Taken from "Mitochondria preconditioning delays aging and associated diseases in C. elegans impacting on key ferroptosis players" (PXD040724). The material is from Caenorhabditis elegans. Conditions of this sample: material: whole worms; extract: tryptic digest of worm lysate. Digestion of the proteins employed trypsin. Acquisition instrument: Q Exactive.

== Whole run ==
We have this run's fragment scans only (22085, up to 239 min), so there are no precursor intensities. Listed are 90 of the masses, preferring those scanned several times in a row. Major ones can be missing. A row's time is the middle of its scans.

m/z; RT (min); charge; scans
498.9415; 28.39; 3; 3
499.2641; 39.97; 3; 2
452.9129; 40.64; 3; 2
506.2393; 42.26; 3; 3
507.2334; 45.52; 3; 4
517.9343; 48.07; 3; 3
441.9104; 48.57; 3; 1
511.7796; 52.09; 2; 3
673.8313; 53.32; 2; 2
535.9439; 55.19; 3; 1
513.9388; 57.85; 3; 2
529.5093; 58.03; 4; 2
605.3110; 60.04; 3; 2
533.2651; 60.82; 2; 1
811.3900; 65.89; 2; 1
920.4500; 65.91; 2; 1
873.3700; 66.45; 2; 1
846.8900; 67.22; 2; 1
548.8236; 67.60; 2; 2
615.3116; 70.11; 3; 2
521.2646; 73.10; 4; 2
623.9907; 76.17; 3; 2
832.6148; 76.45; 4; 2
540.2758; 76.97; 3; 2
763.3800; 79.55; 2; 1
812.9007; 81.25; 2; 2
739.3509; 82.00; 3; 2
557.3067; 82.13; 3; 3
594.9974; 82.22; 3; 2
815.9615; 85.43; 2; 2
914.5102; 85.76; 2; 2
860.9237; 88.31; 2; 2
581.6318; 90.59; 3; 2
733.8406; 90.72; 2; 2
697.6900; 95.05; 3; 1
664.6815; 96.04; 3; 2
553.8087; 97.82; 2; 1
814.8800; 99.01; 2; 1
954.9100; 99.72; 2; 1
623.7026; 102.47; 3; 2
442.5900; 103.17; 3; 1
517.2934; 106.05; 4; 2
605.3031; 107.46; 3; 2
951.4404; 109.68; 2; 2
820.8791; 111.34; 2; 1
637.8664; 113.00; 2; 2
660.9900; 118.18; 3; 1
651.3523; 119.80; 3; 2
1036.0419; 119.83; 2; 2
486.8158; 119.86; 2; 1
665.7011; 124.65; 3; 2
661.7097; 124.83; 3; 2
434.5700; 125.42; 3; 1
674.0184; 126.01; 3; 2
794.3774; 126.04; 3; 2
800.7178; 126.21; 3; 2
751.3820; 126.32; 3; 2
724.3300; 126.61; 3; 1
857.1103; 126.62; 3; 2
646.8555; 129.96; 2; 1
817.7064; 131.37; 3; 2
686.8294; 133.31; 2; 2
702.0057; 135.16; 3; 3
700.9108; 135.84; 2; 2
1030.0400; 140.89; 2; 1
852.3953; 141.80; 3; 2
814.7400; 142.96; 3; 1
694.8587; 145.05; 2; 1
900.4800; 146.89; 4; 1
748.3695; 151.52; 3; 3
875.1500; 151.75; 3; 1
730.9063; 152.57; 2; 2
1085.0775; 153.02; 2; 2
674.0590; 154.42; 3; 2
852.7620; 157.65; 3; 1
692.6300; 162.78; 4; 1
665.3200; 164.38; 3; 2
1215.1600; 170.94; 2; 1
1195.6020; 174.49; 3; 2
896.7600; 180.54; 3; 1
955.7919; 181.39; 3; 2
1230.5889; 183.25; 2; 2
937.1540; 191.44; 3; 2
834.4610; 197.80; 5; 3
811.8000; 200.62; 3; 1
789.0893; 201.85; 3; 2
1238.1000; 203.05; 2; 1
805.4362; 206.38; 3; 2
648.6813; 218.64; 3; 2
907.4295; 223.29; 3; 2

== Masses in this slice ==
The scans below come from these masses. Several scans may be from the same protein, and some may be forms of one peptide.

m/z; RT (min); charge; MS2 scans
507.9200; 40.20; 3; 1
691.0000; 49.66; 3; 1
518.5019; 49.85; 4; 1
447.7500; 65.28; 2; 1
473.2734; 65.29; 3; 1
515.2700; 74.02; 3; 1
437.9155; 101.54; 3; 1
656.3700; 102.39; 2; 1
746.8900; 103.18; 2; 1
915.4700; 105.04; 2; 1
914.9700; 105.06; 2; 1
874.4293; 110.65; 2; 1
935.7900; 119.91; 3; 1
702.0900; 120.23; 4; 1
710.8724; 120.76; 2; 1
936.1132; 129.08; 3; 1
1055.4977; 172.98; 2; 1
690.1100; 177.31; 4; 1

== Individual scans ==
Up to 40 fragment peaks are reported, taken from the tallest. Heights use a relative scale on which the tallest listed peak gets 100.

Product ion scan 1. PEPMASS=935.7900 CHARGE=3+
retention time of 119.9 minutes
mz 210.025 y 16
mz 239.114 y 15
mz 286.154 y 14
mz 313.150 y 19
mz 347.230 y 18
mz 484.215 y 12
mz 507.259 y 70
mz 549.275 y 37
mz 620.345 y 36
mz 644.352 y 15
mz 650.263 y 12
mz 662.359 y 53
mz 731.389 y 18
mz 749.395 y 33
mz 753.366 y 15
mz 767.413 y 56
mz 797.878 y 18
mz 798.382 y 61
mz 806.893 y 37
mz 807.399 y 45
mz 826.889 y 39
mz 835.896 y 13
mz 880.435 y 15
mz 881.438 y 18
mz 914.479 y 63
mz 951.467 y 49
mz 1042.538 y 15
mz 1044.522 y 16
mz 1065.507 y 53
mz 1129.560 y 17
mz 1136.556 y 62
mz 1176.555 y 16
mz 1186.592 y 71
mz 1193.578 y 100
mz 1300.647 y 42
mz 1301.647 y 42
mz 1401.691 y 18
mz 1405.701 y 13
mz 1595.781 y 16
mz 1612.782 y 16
Suggested sequence: HTGPGVLSMANAGPNTNGSQFFLC(+57.02)TVK (very high)
Protein: Peptidyl-prolyl cis-trans isomerase 3 (cyn-3, P52011) (or a close relative)
Annotation: [(239.114, "b2"), (313.150, "int. PNT"), (347.230, "y3"), (484.215, "int. PNTNG"), (507.259, "y4"), (549.275, "b6"), (620.345, "y5"), (644.352, "b7-H2O"), (662.359, "b7"), (731.389, "b8-H2O"), (749.395, "b8"), (753.366, "b16++"), (767.413, "y6"), (797.878, "y14-H2O++"), (798.382, "y14-NH3++"), (806.893, "y14++"), (807.399, "y14++ isotope"), (826.889, "y15-NH3++"), (880.435, "b9"), (914.479, "y7"), (951.467, "b10"), (1042.538, "y8"), (1065.507, "b11"), (1129.560, "y9"), (1136.556, "b12"), (1176.555, "b13-NH3"), (1186.592, "y10"), (1193.578, "b13"), (1300.647, "y11"), (1301.647, "y11 isotope"), (1401.691, "y12"), (1612.782, "y14")]

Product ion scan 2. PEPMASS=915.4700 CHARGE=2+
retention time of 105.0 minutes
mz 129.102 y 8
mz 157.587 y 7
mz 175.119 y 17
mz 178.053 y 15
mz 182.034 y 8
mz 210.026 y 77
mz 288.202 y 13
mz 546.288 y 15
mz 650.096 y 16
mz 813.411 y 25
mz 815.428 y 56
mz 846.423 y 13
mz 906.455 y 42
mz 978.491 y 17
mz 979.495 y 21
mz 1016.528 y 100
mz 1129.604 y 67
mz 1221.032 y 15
Suggested sequence: AEAGENKIVELEEELR picked at isotope +1 (high)
Protein: Tropomyosin isoforms a/b/d/f (lev-11, Q22866)
Annotation: [(175.119, "y1"), (288.202, "y2"), (546.288, "y4"), (813.411, "b8"), (906.455, "precursor-NH3++"), (1016.528, "y8"), (1129.604, "y9")]

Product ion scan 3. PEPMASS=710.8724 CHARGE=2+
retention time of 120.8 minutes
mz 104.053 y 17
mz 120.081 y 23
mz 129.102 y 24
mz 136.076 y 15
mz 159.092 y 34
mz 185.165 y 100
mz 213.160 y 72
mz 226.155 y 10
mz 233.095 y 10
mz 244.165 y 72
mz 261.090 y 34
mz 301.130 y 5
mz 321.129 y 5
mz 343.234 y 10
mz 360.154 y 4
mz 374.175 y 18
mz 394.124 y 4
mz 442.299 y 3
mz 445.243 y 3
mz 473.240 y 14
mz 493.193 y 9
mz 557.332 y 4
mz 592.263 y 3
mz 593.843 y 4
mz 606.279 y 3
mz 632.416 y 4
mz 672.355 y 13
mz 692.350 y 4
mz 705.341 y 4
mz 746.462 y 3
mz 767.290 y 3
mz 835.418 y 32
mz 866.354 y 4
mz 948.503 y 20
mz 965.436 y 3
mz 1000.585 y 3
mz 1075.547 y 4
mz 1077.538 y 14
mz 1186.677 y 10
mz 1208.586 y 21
Suggested sequence: IVMELYDDVVPK (very high)
Protein: Peptidyl-prolyl cis-trans isomerase 3 (cyn-3, P52011)
Annotation: [(104.053, "imm. M"), (129.102, "y1-H2O"), (136.076, "imm. Y"), (185.165, "a2"), (213.160, "b2"), (226.155, "y2-H2O"), (233.095, "int. ME-CO"), (244.165, "y2"), (261.090, "int. ME"), (343.234, "y3"), (374.175, "int. MEL"), (394.124, "int. YDD"), (442.299, "y4"), (473.240, "b4"), (493.193, "int. YDDV"), (557.332, "y5"), (672.355, "y6"), (835.418, "y7"), (948.503, "y8"), (1077.538, "y9"), (1208.586, "y10")]

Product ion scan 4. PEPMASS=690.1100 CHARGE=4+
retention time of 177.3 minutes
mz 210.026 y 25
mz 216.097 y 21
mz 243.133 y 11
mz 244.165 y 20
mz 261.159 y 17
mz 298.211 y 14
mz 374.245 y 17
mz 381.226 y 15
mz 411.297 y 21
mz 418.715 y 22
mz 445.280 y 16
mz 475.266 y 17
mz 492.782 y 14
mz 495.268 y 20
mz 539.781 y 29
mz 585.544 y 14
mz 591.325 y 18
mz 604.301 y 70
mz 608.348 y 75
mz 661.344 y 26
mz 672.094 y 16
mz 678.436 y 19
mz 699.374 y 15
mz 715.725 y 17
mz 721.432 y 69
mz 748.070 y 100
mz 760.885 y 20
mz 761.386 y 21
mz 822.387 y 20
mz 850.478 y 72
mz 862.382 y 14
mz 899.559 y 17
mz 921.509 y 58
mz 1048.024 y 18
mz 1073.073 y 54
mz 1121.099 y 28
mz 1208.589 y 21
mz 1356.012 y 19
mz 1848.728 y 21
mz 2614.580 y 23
Suggested sequence: LGMTNPPYILDHLEEIAEILNHPK (high)
Protein: Threonylcarbamoyladenosine tRNA methylthiotransferase (Y92H12BL.1, Q8MXQ7)
Annotation: [(244.165, "y2"), (381.226, "y3"), (495.268, "y4"), (591.325, "y5-NH3"), (608.348, "y5"), (699.374, "int. PPYILD"), (721.432, "y6"), (850.478, "y7"), (921.509, "y8"), (1121.099, "y19++")]

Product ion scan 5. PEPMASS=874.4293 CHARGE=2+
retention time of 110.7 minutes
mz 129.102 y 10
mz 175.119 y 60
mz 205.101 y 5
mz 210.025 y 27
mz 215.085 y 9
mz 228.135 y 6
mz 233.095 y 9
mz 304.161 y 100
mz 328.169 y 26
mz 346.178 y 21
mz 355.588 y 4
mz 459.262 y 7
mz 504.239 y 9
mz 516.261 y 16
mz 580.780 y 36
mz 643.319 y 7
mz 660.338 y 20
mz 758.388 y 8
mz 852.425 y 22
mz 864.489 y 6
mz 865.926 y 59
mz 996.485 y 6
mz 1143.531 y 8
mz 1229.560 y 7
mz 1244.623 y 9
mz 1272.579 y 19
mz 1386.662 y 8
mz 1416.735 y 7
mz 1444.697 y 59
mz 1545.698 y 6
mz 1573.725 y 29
Suggested sequence: MTLLEEELERAEER (very high)
Protein: Tropomyosin isoforms a/b/d/f (lev-11, Q22866)
Annotation: [(175.119, "y1"), (205.101, "a2"), (215.085, "b2-H2O"), (233.095, "b2"), (304.161, "y2"), (328.169, "b3-H2O"), (346.178, "b3"), (459.262, "b4"), (504.239, "y4"), (516.261, "y8++"), (580.780, "y9++"), (643.319, "y5-NH3"), (660.338, "y5"), (758.388, "y12++"), (865.926, "precursor-NH3++"), (1143.531, "y9-NH3"), (1244.623, "b10"), (1272.579, "y10-NH3"), (1444.697, "b12"), (1573.725, "b13")]

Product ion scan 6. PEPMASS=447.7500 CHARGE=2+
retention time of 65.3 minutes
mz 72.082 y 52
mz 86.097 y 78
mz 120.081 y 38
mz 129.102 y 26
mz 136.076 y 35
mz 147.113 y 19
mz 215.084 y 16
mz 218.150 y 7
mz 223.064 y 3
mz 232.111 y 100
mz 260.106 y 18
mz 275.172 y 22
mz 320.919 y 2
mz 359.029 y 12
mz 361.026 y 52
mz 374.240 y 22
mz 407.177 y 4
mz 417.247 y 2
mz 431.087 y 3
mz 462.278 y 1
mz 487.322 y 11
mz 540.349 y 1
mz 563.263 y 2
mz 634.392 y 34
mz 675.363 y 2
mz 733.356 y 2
Suggested sequence: unknown

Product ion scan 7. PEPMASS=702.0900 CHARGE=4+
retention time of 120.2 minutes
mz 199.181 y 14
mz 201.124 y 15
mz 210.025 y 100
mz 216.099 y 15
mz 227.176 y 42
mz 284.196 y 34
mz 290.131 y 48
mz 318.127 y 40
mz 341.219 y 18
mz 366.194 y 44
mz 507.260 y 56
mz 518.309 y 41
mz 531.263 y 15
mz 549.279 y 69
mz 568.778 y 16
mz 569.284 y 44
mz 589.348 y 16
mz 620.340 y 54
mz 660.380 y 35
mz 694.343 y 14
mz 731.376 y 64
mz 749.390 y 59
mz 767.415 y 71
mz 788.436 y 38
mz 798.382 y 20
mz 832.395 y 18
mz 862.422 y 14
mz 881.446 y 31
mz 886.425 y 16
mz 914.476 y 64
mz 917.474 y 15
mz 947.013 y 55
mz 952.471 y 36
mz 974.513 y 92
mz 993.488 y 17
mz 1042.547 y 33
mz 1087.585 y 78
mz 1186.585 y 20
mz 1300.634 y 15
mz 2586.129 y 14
The same neutral mass as scan 1, in a different charge state and at about the same time. Shared peaks include scan 1's b8, y4, y5, y6, y7, y8, y10 and y11.
Suggested sequence: HTGPGVLSMANAGPNTNGSQFFLC(+57.02)TVK (high)
Protein: Peptidyl-prolyl cis-trans isomerase 3 (cyn-3, P52011) (or a close relative)
Annotation: [(201.124, "int. LS"), (216.099, "int. NT"), (366.194, "b8-H2O++"), (507.260, "y4"), (531.263, "b6-H2O"), (549.279, "b6"), (568.778, "b12++"), (620.340, "y5"), (731.376, "b8-H2O"), (749.390, "b8"), (767.415, "y6"), (798.382, "y14-NH3++"), (862.422, "b9-H2O"), (914.476, "y7"), (1042.547, "y8"), (1186.585, "y10"), (1300.634, "y11")]

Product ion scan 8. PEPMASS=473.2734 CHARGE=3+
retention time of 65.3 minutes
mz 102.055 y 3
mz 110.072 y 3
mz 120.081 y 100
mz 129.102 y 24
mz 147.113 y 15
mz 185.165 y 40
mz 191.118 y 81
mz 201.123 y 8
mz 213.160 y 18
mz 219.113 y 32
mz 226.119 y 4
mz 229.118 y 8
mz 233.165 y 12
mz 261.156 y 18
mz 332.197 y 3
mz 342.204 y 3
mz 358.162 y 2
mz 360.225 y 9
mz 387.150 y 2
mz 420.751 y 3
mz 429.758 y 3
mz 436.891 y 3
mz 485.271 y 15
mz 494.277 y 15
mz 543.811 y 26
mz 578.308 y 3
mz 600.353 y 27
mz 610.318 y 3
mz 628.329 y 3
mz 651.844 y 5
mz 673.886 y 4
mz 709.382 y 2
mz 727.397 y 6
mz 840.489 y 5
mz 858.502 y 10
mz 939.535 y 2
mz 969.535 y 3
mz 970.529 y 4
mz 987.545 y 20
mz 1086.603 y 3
Suggested sequence: AFLVEEQKIVNK (very high)
Protein: Large ribosomal subunit protein eL34 (rpl-34, A3QMC5)
Annotation: [(102.055, "imm. E"), (120.081, "imm. F"), (129.102, "y1-H2O"), (147.113, "y1"), (185.165, "int. LV-CO"), (191.118, "a2"), (201.123, "int. VE-CO"), (213.160, "int. LV"), (219.113, "b2"), (229.118, "int. VE"), (261.156, "y2"), (332.197, "b3"), (342.204, "int. LVE"), (358.162, "int. VEE"), (360.225, "y3"), (387.150, "int. EEQ"), (420.751, "y7-H2O++"), (429.758, "y7++"), (485.271, "y8-H2O++"), (494.277, "y8++"), (543.811, "y9++"), (600.353, "y10++"), (673.886, "y11++"), (840.489, "y7-H2O"), (858.502, "y7"), (969.535, "y8-H2O"), (970.529, "y8-NH3"), (987.545, "y8")]

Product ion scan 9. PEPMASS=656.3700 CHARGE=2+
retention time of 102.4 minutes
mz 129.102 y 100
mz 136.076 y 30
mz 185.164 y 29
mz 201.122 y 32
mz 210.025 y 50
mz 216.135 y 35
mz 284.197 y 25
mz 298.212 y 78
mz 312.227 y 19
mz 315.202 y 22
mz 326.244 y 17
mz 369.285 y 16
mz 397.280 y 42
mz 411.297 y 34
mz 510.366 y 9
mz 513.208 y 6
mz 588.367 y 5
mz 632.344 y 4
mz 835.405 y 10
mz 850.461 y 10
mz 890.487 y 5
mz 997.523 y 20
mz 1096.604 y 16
Suggested sequence: SKVFFDITIGGK (high)
Protein: Peptidyl-prolyl cis-trans isomerase 3 (cyn-3, P52011)
Annotation: [(129.102, "y1-H2O"), (216.135, "b2"), (315.202, "b3"), (588.367, "y6"), (850.461, "y8"), (997.523, "y9"), (1096.604, "y10")]

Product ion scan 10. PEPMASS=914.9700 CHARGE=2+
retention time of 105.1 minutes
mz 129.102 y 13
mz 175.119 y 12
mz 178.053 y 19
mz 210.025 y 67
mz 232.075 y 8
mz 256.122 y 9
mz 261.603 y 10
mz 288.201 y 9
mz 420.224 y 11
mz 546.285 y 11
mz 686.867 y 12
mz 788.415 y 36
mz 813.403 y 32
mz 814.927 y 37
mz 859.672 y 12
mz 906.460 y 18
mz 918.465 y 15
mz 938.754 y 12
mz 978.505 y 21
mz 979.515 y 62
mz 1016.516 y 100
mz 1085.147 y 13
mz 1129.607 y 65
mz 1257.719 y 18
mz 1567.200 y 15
Suggested sequence: AEAGENKIVELEEELR (very high)
Protein: Tropomyosin isoforms a/b/d/f (lev-11, Q22866)
Annotation: [(175.119, "y1"), (288.201, "y2"), (546.285, "y4"), (788.415, "y6"), (813.403, "b8"), (814.927, "y14++"), (906.460, "precursor-NH3++"), (1016.516, "y8"), (1129.607, "y9"), (1257.719, "y10")]

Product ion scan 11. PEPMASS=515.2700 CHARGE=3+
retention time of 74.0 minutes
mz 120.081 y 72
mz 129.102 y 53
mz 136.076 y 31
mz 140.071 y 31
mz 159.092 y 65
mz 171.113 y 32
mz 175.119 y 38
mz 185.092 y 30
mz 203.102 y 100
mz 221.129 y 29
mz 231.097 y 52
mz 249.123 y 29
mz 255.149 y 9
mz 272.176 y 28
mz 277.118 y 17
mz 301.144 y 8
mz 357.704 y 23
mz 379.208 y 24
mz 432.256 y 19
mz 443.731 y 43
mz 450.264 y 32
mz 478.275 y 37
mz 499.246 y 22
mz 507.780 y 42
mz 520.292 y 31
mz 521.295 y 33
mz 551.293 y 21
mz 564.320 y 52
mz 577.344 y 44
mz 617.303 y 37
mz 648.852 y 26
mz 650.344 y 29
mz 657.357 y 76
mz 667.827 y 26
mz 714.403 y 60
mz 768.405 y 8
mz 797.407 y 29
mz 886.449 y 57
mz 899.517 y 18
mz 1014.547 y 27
Suggested sequence: TEWLDGKHVVFGR (very high)
Protein: Peptidyl-prolyl cis-trans isomerase 3 (cyn-3, P52011)
Annotation: [(120.081, "imm. F"), (159.092, "imm. W"), (175.119, "y1"), (203.102, "a2"), (231.097, "b2"), (357.704, "y6++"), (379.208, "y3"), (450.264, "y8++"), (478.275, "y4"), (507.780, "y9++"), (564.320, "y10++"), (577.344, "y5"), (648.852, "y11-NH3++"), (657.357, "y11++"), (714.403, "y6"), (899.517, "y8"), (1014.547, "y9")]

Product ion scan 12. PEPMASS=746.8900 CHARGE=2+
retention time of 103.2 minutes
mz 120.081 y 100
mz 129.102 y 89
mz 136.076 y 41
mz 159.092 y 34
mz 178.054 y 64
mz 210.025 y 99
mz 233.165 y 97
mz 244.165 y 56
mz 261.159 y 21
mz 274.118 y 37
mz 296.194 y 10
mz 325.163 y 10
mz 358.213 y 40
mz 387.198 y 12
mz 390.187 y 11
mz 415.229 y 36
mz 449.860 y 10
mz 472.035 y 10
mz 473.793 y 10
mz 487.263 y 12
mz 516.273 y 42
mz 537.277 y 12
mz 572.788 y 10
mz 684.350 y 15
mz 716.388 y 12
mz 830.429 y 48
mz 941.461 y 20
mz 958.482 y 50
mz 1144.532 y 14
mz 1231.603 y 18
Suggested sequence: LFSWQNSLTGNPK picked at isotope +1 (high)
Protein: Epimerase domain-containing protein (perm-1, Q22090)
Annotation: [(120.081, "imm. F"), (129.102, "y1-H2O"), (159.092, "imm. W"), (233.165, "a2"), (244.165, "y2"), (261.159, "b2"), (274.118, "int. SW"), (358.213, "y3"), (415.229, "y4"), (516.273, "y5"), (572.788, "y10++"), (716.388, "y7"), (830.429, "y8"), (941.461, "y9-NH3"), (958.482, "y9"), (1231.603, "y11")]

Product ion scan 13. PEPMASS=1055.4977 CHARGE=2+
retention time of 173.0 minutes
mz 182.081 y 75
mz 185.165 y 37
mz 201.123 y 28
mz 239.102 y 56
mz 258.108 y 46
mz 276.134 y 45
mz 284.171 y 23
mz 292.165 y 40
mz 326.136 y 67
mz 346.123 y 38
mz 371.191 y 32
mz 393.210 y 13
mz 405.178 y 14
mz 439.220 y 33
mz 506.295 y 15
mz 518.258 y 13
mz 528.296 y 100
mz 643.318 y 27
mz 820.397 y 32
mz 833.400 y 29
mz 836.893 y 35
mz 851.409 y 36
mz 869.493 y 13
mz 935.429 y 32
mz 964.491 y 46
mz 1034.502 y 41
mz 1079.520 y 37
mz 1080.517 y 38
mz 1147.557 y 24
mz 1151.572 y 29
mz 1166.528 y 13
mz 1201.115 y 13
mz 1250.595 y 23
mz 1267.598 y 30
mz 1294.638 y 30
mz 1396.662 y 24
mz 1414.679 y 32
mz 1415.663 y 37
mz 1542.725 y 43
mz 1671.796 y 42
Suggested sequence: YKTISEELDSTFQELSGY (very high)
Protein: Tropomyosin isoforms a/b/d/f (lev-11, Q22866)
Annotation: [(182.081, "y1"), (201.123, "int. IS"), (239.102, "y2"), (258.108, "int. QE"), (276.134, "int. FQ"), (292.165, "b2"), (326.136, "y3"), (346.123, "int. SEE"), (371.191, "int. QEL"), (393.210, "b3"), (405.178, "int. FQE"), (439.220, "y4"), (506.295, "b4"), (518.258, "int. FQEL"), (833.400, "b7-H2O"), (851.409, "b7"), (964.491, "b8"), (1079.520, "b9"), (1080.517, "b9 isotope"), (1250.595, "b11-NH3"), (1267.598, "b11"), (1396.662, "b12-H2O"), (1414.679, "b12"), (1542.725, "b13"), (1671.796, "b14")]

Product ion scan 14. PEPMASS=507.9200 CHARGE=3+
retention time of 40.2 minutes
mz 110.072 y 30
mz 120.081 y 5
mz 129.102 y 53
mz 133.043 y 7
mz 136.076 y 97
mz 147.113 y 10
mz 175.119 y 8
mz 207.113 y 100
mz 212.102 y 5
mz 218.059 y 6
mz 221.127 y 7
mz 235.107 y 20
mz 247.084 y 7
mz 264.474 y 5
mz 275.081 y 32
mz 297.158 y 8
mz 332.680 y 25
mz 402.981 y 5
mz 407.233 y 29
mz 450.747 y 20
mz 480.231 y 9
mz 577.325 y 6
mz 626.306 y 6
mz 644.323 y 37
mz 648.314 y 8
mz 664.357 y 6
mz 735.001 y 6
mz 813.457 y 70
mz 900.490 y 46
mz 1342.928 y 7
Suggested sequence: AYGGC(+57.02)LSPNAVKER (high)
Protein: Large ribosomal subunit protein eL34 (rpl-34, A3QMC5)
Annotation: [(133.043, "imm. C(cam)"), (136.076, "imm. Y"), (175.119, "y1"), (207.113, "a2"), (212.102, "int. PN"), (218.059, "int. GC(+57.02)"), (235.107, "b2"), (275.081, "int. GGC(+57.02)"), (407.233, "y7++"), (450.747, "y8++"), (644.323, "y12++"), (813.457, "y7"), (900.490, "y8")]

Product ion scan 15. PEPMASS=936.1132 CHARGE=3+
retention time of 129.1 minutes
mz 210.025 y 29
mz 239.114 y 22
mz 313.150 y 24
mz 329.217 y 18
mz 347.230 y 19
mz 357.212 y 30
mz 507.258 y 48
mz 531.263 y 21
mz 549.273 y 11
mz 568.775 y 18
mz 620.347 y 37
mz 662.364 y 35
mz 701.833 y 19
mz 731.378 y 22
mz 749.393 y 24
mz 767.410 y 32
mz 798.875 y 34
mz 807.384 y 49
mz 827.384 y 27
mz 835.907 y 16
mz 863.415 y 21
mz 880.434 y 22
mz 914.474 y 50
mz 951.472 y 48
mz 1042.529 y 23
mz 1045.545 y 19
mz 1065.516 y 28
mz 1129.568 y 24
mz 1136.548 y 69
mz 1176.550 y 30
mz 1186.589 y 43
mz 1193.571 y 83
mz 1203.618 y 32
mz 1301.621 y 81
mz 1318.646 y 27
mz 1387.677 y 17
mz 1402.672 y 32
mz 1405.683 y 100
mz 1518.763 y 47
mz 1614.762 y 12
Relative to scan 1, this peptide measures about 0.97 Da heavier. The peaks in common include that scan's y3, y4, y5, y6, y7, y8, y9 and y10. Shifted by that mass, divided by the ion's charge: that scan's y11 to 1301.621, y12 to 1402.672, y14++ to 807.384.
Suggested sequence: HTGPGVLSMANAGPNTN(+0.98)GSQFFLC(+57.02)TVK (very high)
Protein: Peptidyl-prolyl cis-trans isomerase 3 (cyn-3, P52011) (or a close relative)
Annotation: [(239.114, "b2"), (313.150, "int. PNT"), (329.217, "y3-H2O"), (347.230, "y3"), (357.212, "int. GVLS"), (507.258, "y4"), (531.263, "b6-H2O"), (549.273, "b6"), (568.775, "b12++"), (620.347, "y5"), (662.364, "b7"), (701.833, "y12++"), (731.378, "b8-H2O"), (749.393, "b8"), (767.410, "y6"), (798.875, "y14-NH3++"), (807.384, "y14++"), (827.384, "y15-NH3++"), (835.907, "y15++"), (880.434, "b9"), (914.474, "y7"), (951.472, "b10"), (1042.529, "y8"), (1065.516, "b11"), (1129.568, "y9"), (1136.548, "b12"), (1176.550, "b13-NH3"), (1186.589, "y10"), (1193.571, "b13"), (1301.621, "y11"), (1402.672, "y12")]

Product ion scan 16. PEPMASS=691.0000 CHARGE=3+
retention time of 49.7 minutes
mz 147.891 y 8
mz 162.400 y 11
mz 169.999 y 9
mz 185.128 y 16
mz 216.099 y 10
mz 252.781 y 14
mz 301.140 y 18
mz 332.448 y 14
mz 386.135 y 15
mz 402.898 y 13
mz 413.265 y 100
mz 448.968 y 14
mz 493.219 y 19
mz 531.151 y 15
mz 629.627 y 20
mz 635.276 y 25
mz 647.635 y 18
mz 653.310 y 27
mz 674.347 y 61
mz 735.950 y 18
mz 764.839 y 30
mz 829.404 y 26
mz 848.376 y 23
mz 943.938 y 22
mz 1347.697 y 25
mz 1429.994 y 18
Suggested sequence: IATEKLEEATHNVDESER (high)
Protein: Tropomyosin isoforms a/b/d/f (lev-11, Q22866)
Annotation: [(185.128, "b2"), (493.219, "y8++"), (629.627, "y16+++"), (653.310, "y17+++"), (764.839, "y13++"), (848.376, "y7"), (943.938, "y16++")]

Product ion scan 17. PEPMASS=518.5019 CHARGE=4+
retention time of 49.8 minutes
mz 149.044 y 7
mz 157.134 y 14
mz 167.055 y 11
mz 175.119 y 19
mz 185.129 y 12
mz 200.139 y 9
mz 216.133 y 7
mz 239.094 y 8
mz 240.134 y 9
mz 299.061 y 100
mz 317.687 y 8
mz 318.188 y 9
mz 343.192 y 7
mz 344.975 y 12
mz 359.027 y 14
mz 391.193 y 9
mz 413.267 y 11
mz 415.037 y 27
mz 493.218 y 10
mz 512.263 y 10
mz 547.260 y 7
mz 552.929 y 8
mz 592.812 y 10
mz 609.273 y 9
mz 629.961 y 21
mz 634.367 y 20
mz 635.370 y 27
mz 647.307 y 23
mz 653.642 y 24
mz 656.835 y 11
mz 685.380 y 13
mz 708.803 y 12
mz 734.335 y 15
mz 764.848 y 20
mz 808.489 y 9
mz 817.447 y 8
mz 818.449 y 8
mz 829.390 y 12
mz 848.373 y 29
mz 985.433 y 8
The same neutral mass as scan 16, at another charge and at about the same time. The peaks in common include that scan's b2, y7, y8++ and y13++.
Suggested sequence: IATEKLEEATHNVDESER (high)
Protein: Tropomyosin isoforms a/b/d/f (lev-11, Q22866)
Annotation: [(157.134, "a2"), (175.119, "y1"), (185.129, "b2"), (391.193, "y3"), (493.218, "y8++"), (552.929, "y14+++"), (734.335, "y6"), (764.848, "y13++"), (848.373, "y7"), (985.433, "y8")]

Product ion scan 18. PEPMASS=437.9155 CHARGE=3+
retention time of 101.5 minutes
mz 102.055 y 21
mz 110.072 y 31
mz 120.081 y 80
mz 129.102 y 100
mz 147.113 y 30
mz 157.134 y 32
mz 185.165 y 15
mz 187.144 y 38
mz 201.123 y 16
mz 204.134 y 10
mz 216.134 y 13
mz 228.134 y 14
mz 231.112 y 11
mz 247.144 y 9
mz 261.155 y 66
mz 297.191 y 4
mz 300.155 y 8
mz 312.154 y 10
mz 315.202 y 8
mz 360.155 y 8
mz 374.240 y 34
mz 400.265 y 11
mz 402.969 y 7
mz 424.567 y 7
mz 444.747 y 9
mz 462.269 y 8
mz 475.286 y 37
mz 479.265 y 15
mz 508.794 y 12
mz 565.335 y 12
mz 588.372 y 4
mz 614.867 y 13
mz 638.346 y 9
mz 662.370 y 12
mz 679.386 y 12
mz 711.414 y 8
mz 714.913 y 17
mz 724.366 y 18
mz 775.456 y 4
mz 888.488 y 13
Same neutral mass as scan 9, at another charge. Recurring here: that scan's b2, b3 and y6.
Suggested sequence: SKVFFDITIGGK (very high)
Protein: Peptidyl-prolyl cis-trans isomerase 3 (cyn-3, P52011)
Annotation: [(120.081, "imm. F"), (129.102, "y1-H2O"), (147.113, "y1"), (204.134, "y2"), (216.134, "b2"), (228.134, "int. IGG"), (261.155, "y3"), (297.191, "b3-H2O"), (315.202, "b3"), (374.240, "y4"), (462.269, "b4"), (475.286, "y5"), (588.372, "y6"), (724.366, "b6")]

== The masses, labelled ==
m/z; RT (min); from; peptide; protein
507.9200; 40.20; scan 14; AYGGC(+57.02)LSPNAVKER; rpl-34
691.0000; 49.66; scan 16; IATEKLEEATHNVDESER; lev-11
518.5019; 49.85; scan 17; IATEKLEEATHNVDESER; lev-11
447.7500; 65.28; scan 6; unknown; -
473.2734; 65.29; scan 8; AFLVEEQKIVNK; rpl-34
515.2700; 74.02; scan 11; TEWLDGKHVVFGR; cyn-3
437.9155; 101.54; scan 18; SKVFFDITIGGK; cyn-3
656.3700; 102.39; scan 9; SKVFFDITIGGK; cyn-3
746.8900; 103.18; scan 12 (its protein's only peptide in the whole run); LFSWQNSLTGNPK picked at isotope +1; perm-1 (rests on one peptide)
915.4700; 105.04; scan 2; AEAGENKIVELEEELR picked at isotope +1; lev-11
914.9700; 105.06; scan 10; AEAGENKIVELEEELR; lev-11
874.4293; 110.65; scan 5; MTLLEEELERAEER; lev-11
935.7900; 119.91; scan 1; HTGPGVLSMANAGPNTNGSQFFLC(+57.02)TVK; cyn-3 (or a close relative)
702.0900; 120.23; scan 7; HTGPGVLSMANAGPNTNGSQFFLC(+57.02)TVK; cyn-3 (or a close relative)
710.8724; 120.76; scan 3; IVMELYDDVVPK; cyn-3
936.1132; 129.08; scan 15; HTGPGVLSMANAGPNTN(+0.98)GSQFFLC(+57.02)TVK; cyn-3 (or a close relative)
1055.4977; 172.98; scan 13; YKTISEELDSTFQELSGY; lev-11
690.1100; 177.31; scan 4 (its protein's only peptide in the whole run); LGMTNPPYILDHLEEIAEILNHPK; Y92H12BL.1 (rests on one peptide)

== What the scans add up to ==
- Scans 1, 3, 7, 9, 11, 15 and 18: 4 peptides of Peptidyl-prolyl cis-trans isomerase 3 (cyn-3, P52011). These scans cover residues 4-15, 20-31 and 99-138 of its 173 residues. 1 of the peptides could also come from a close relative.
- Scans 2, 5, 10, 13, 16 and 17: 4 peptides of Tropomyosin isoforms a/b/d/f (lev-11, Q22866). These scans cover residues 92-105, 108-125, 183-198 and 267-284 of its 284 residues.
- Scans 8 and 14: 2 peptides of Large ribosomal subunit protein eL34 (rpl-34, A3QMC5). These scans cover residues 75-88 and 92-103 of its 110 residues.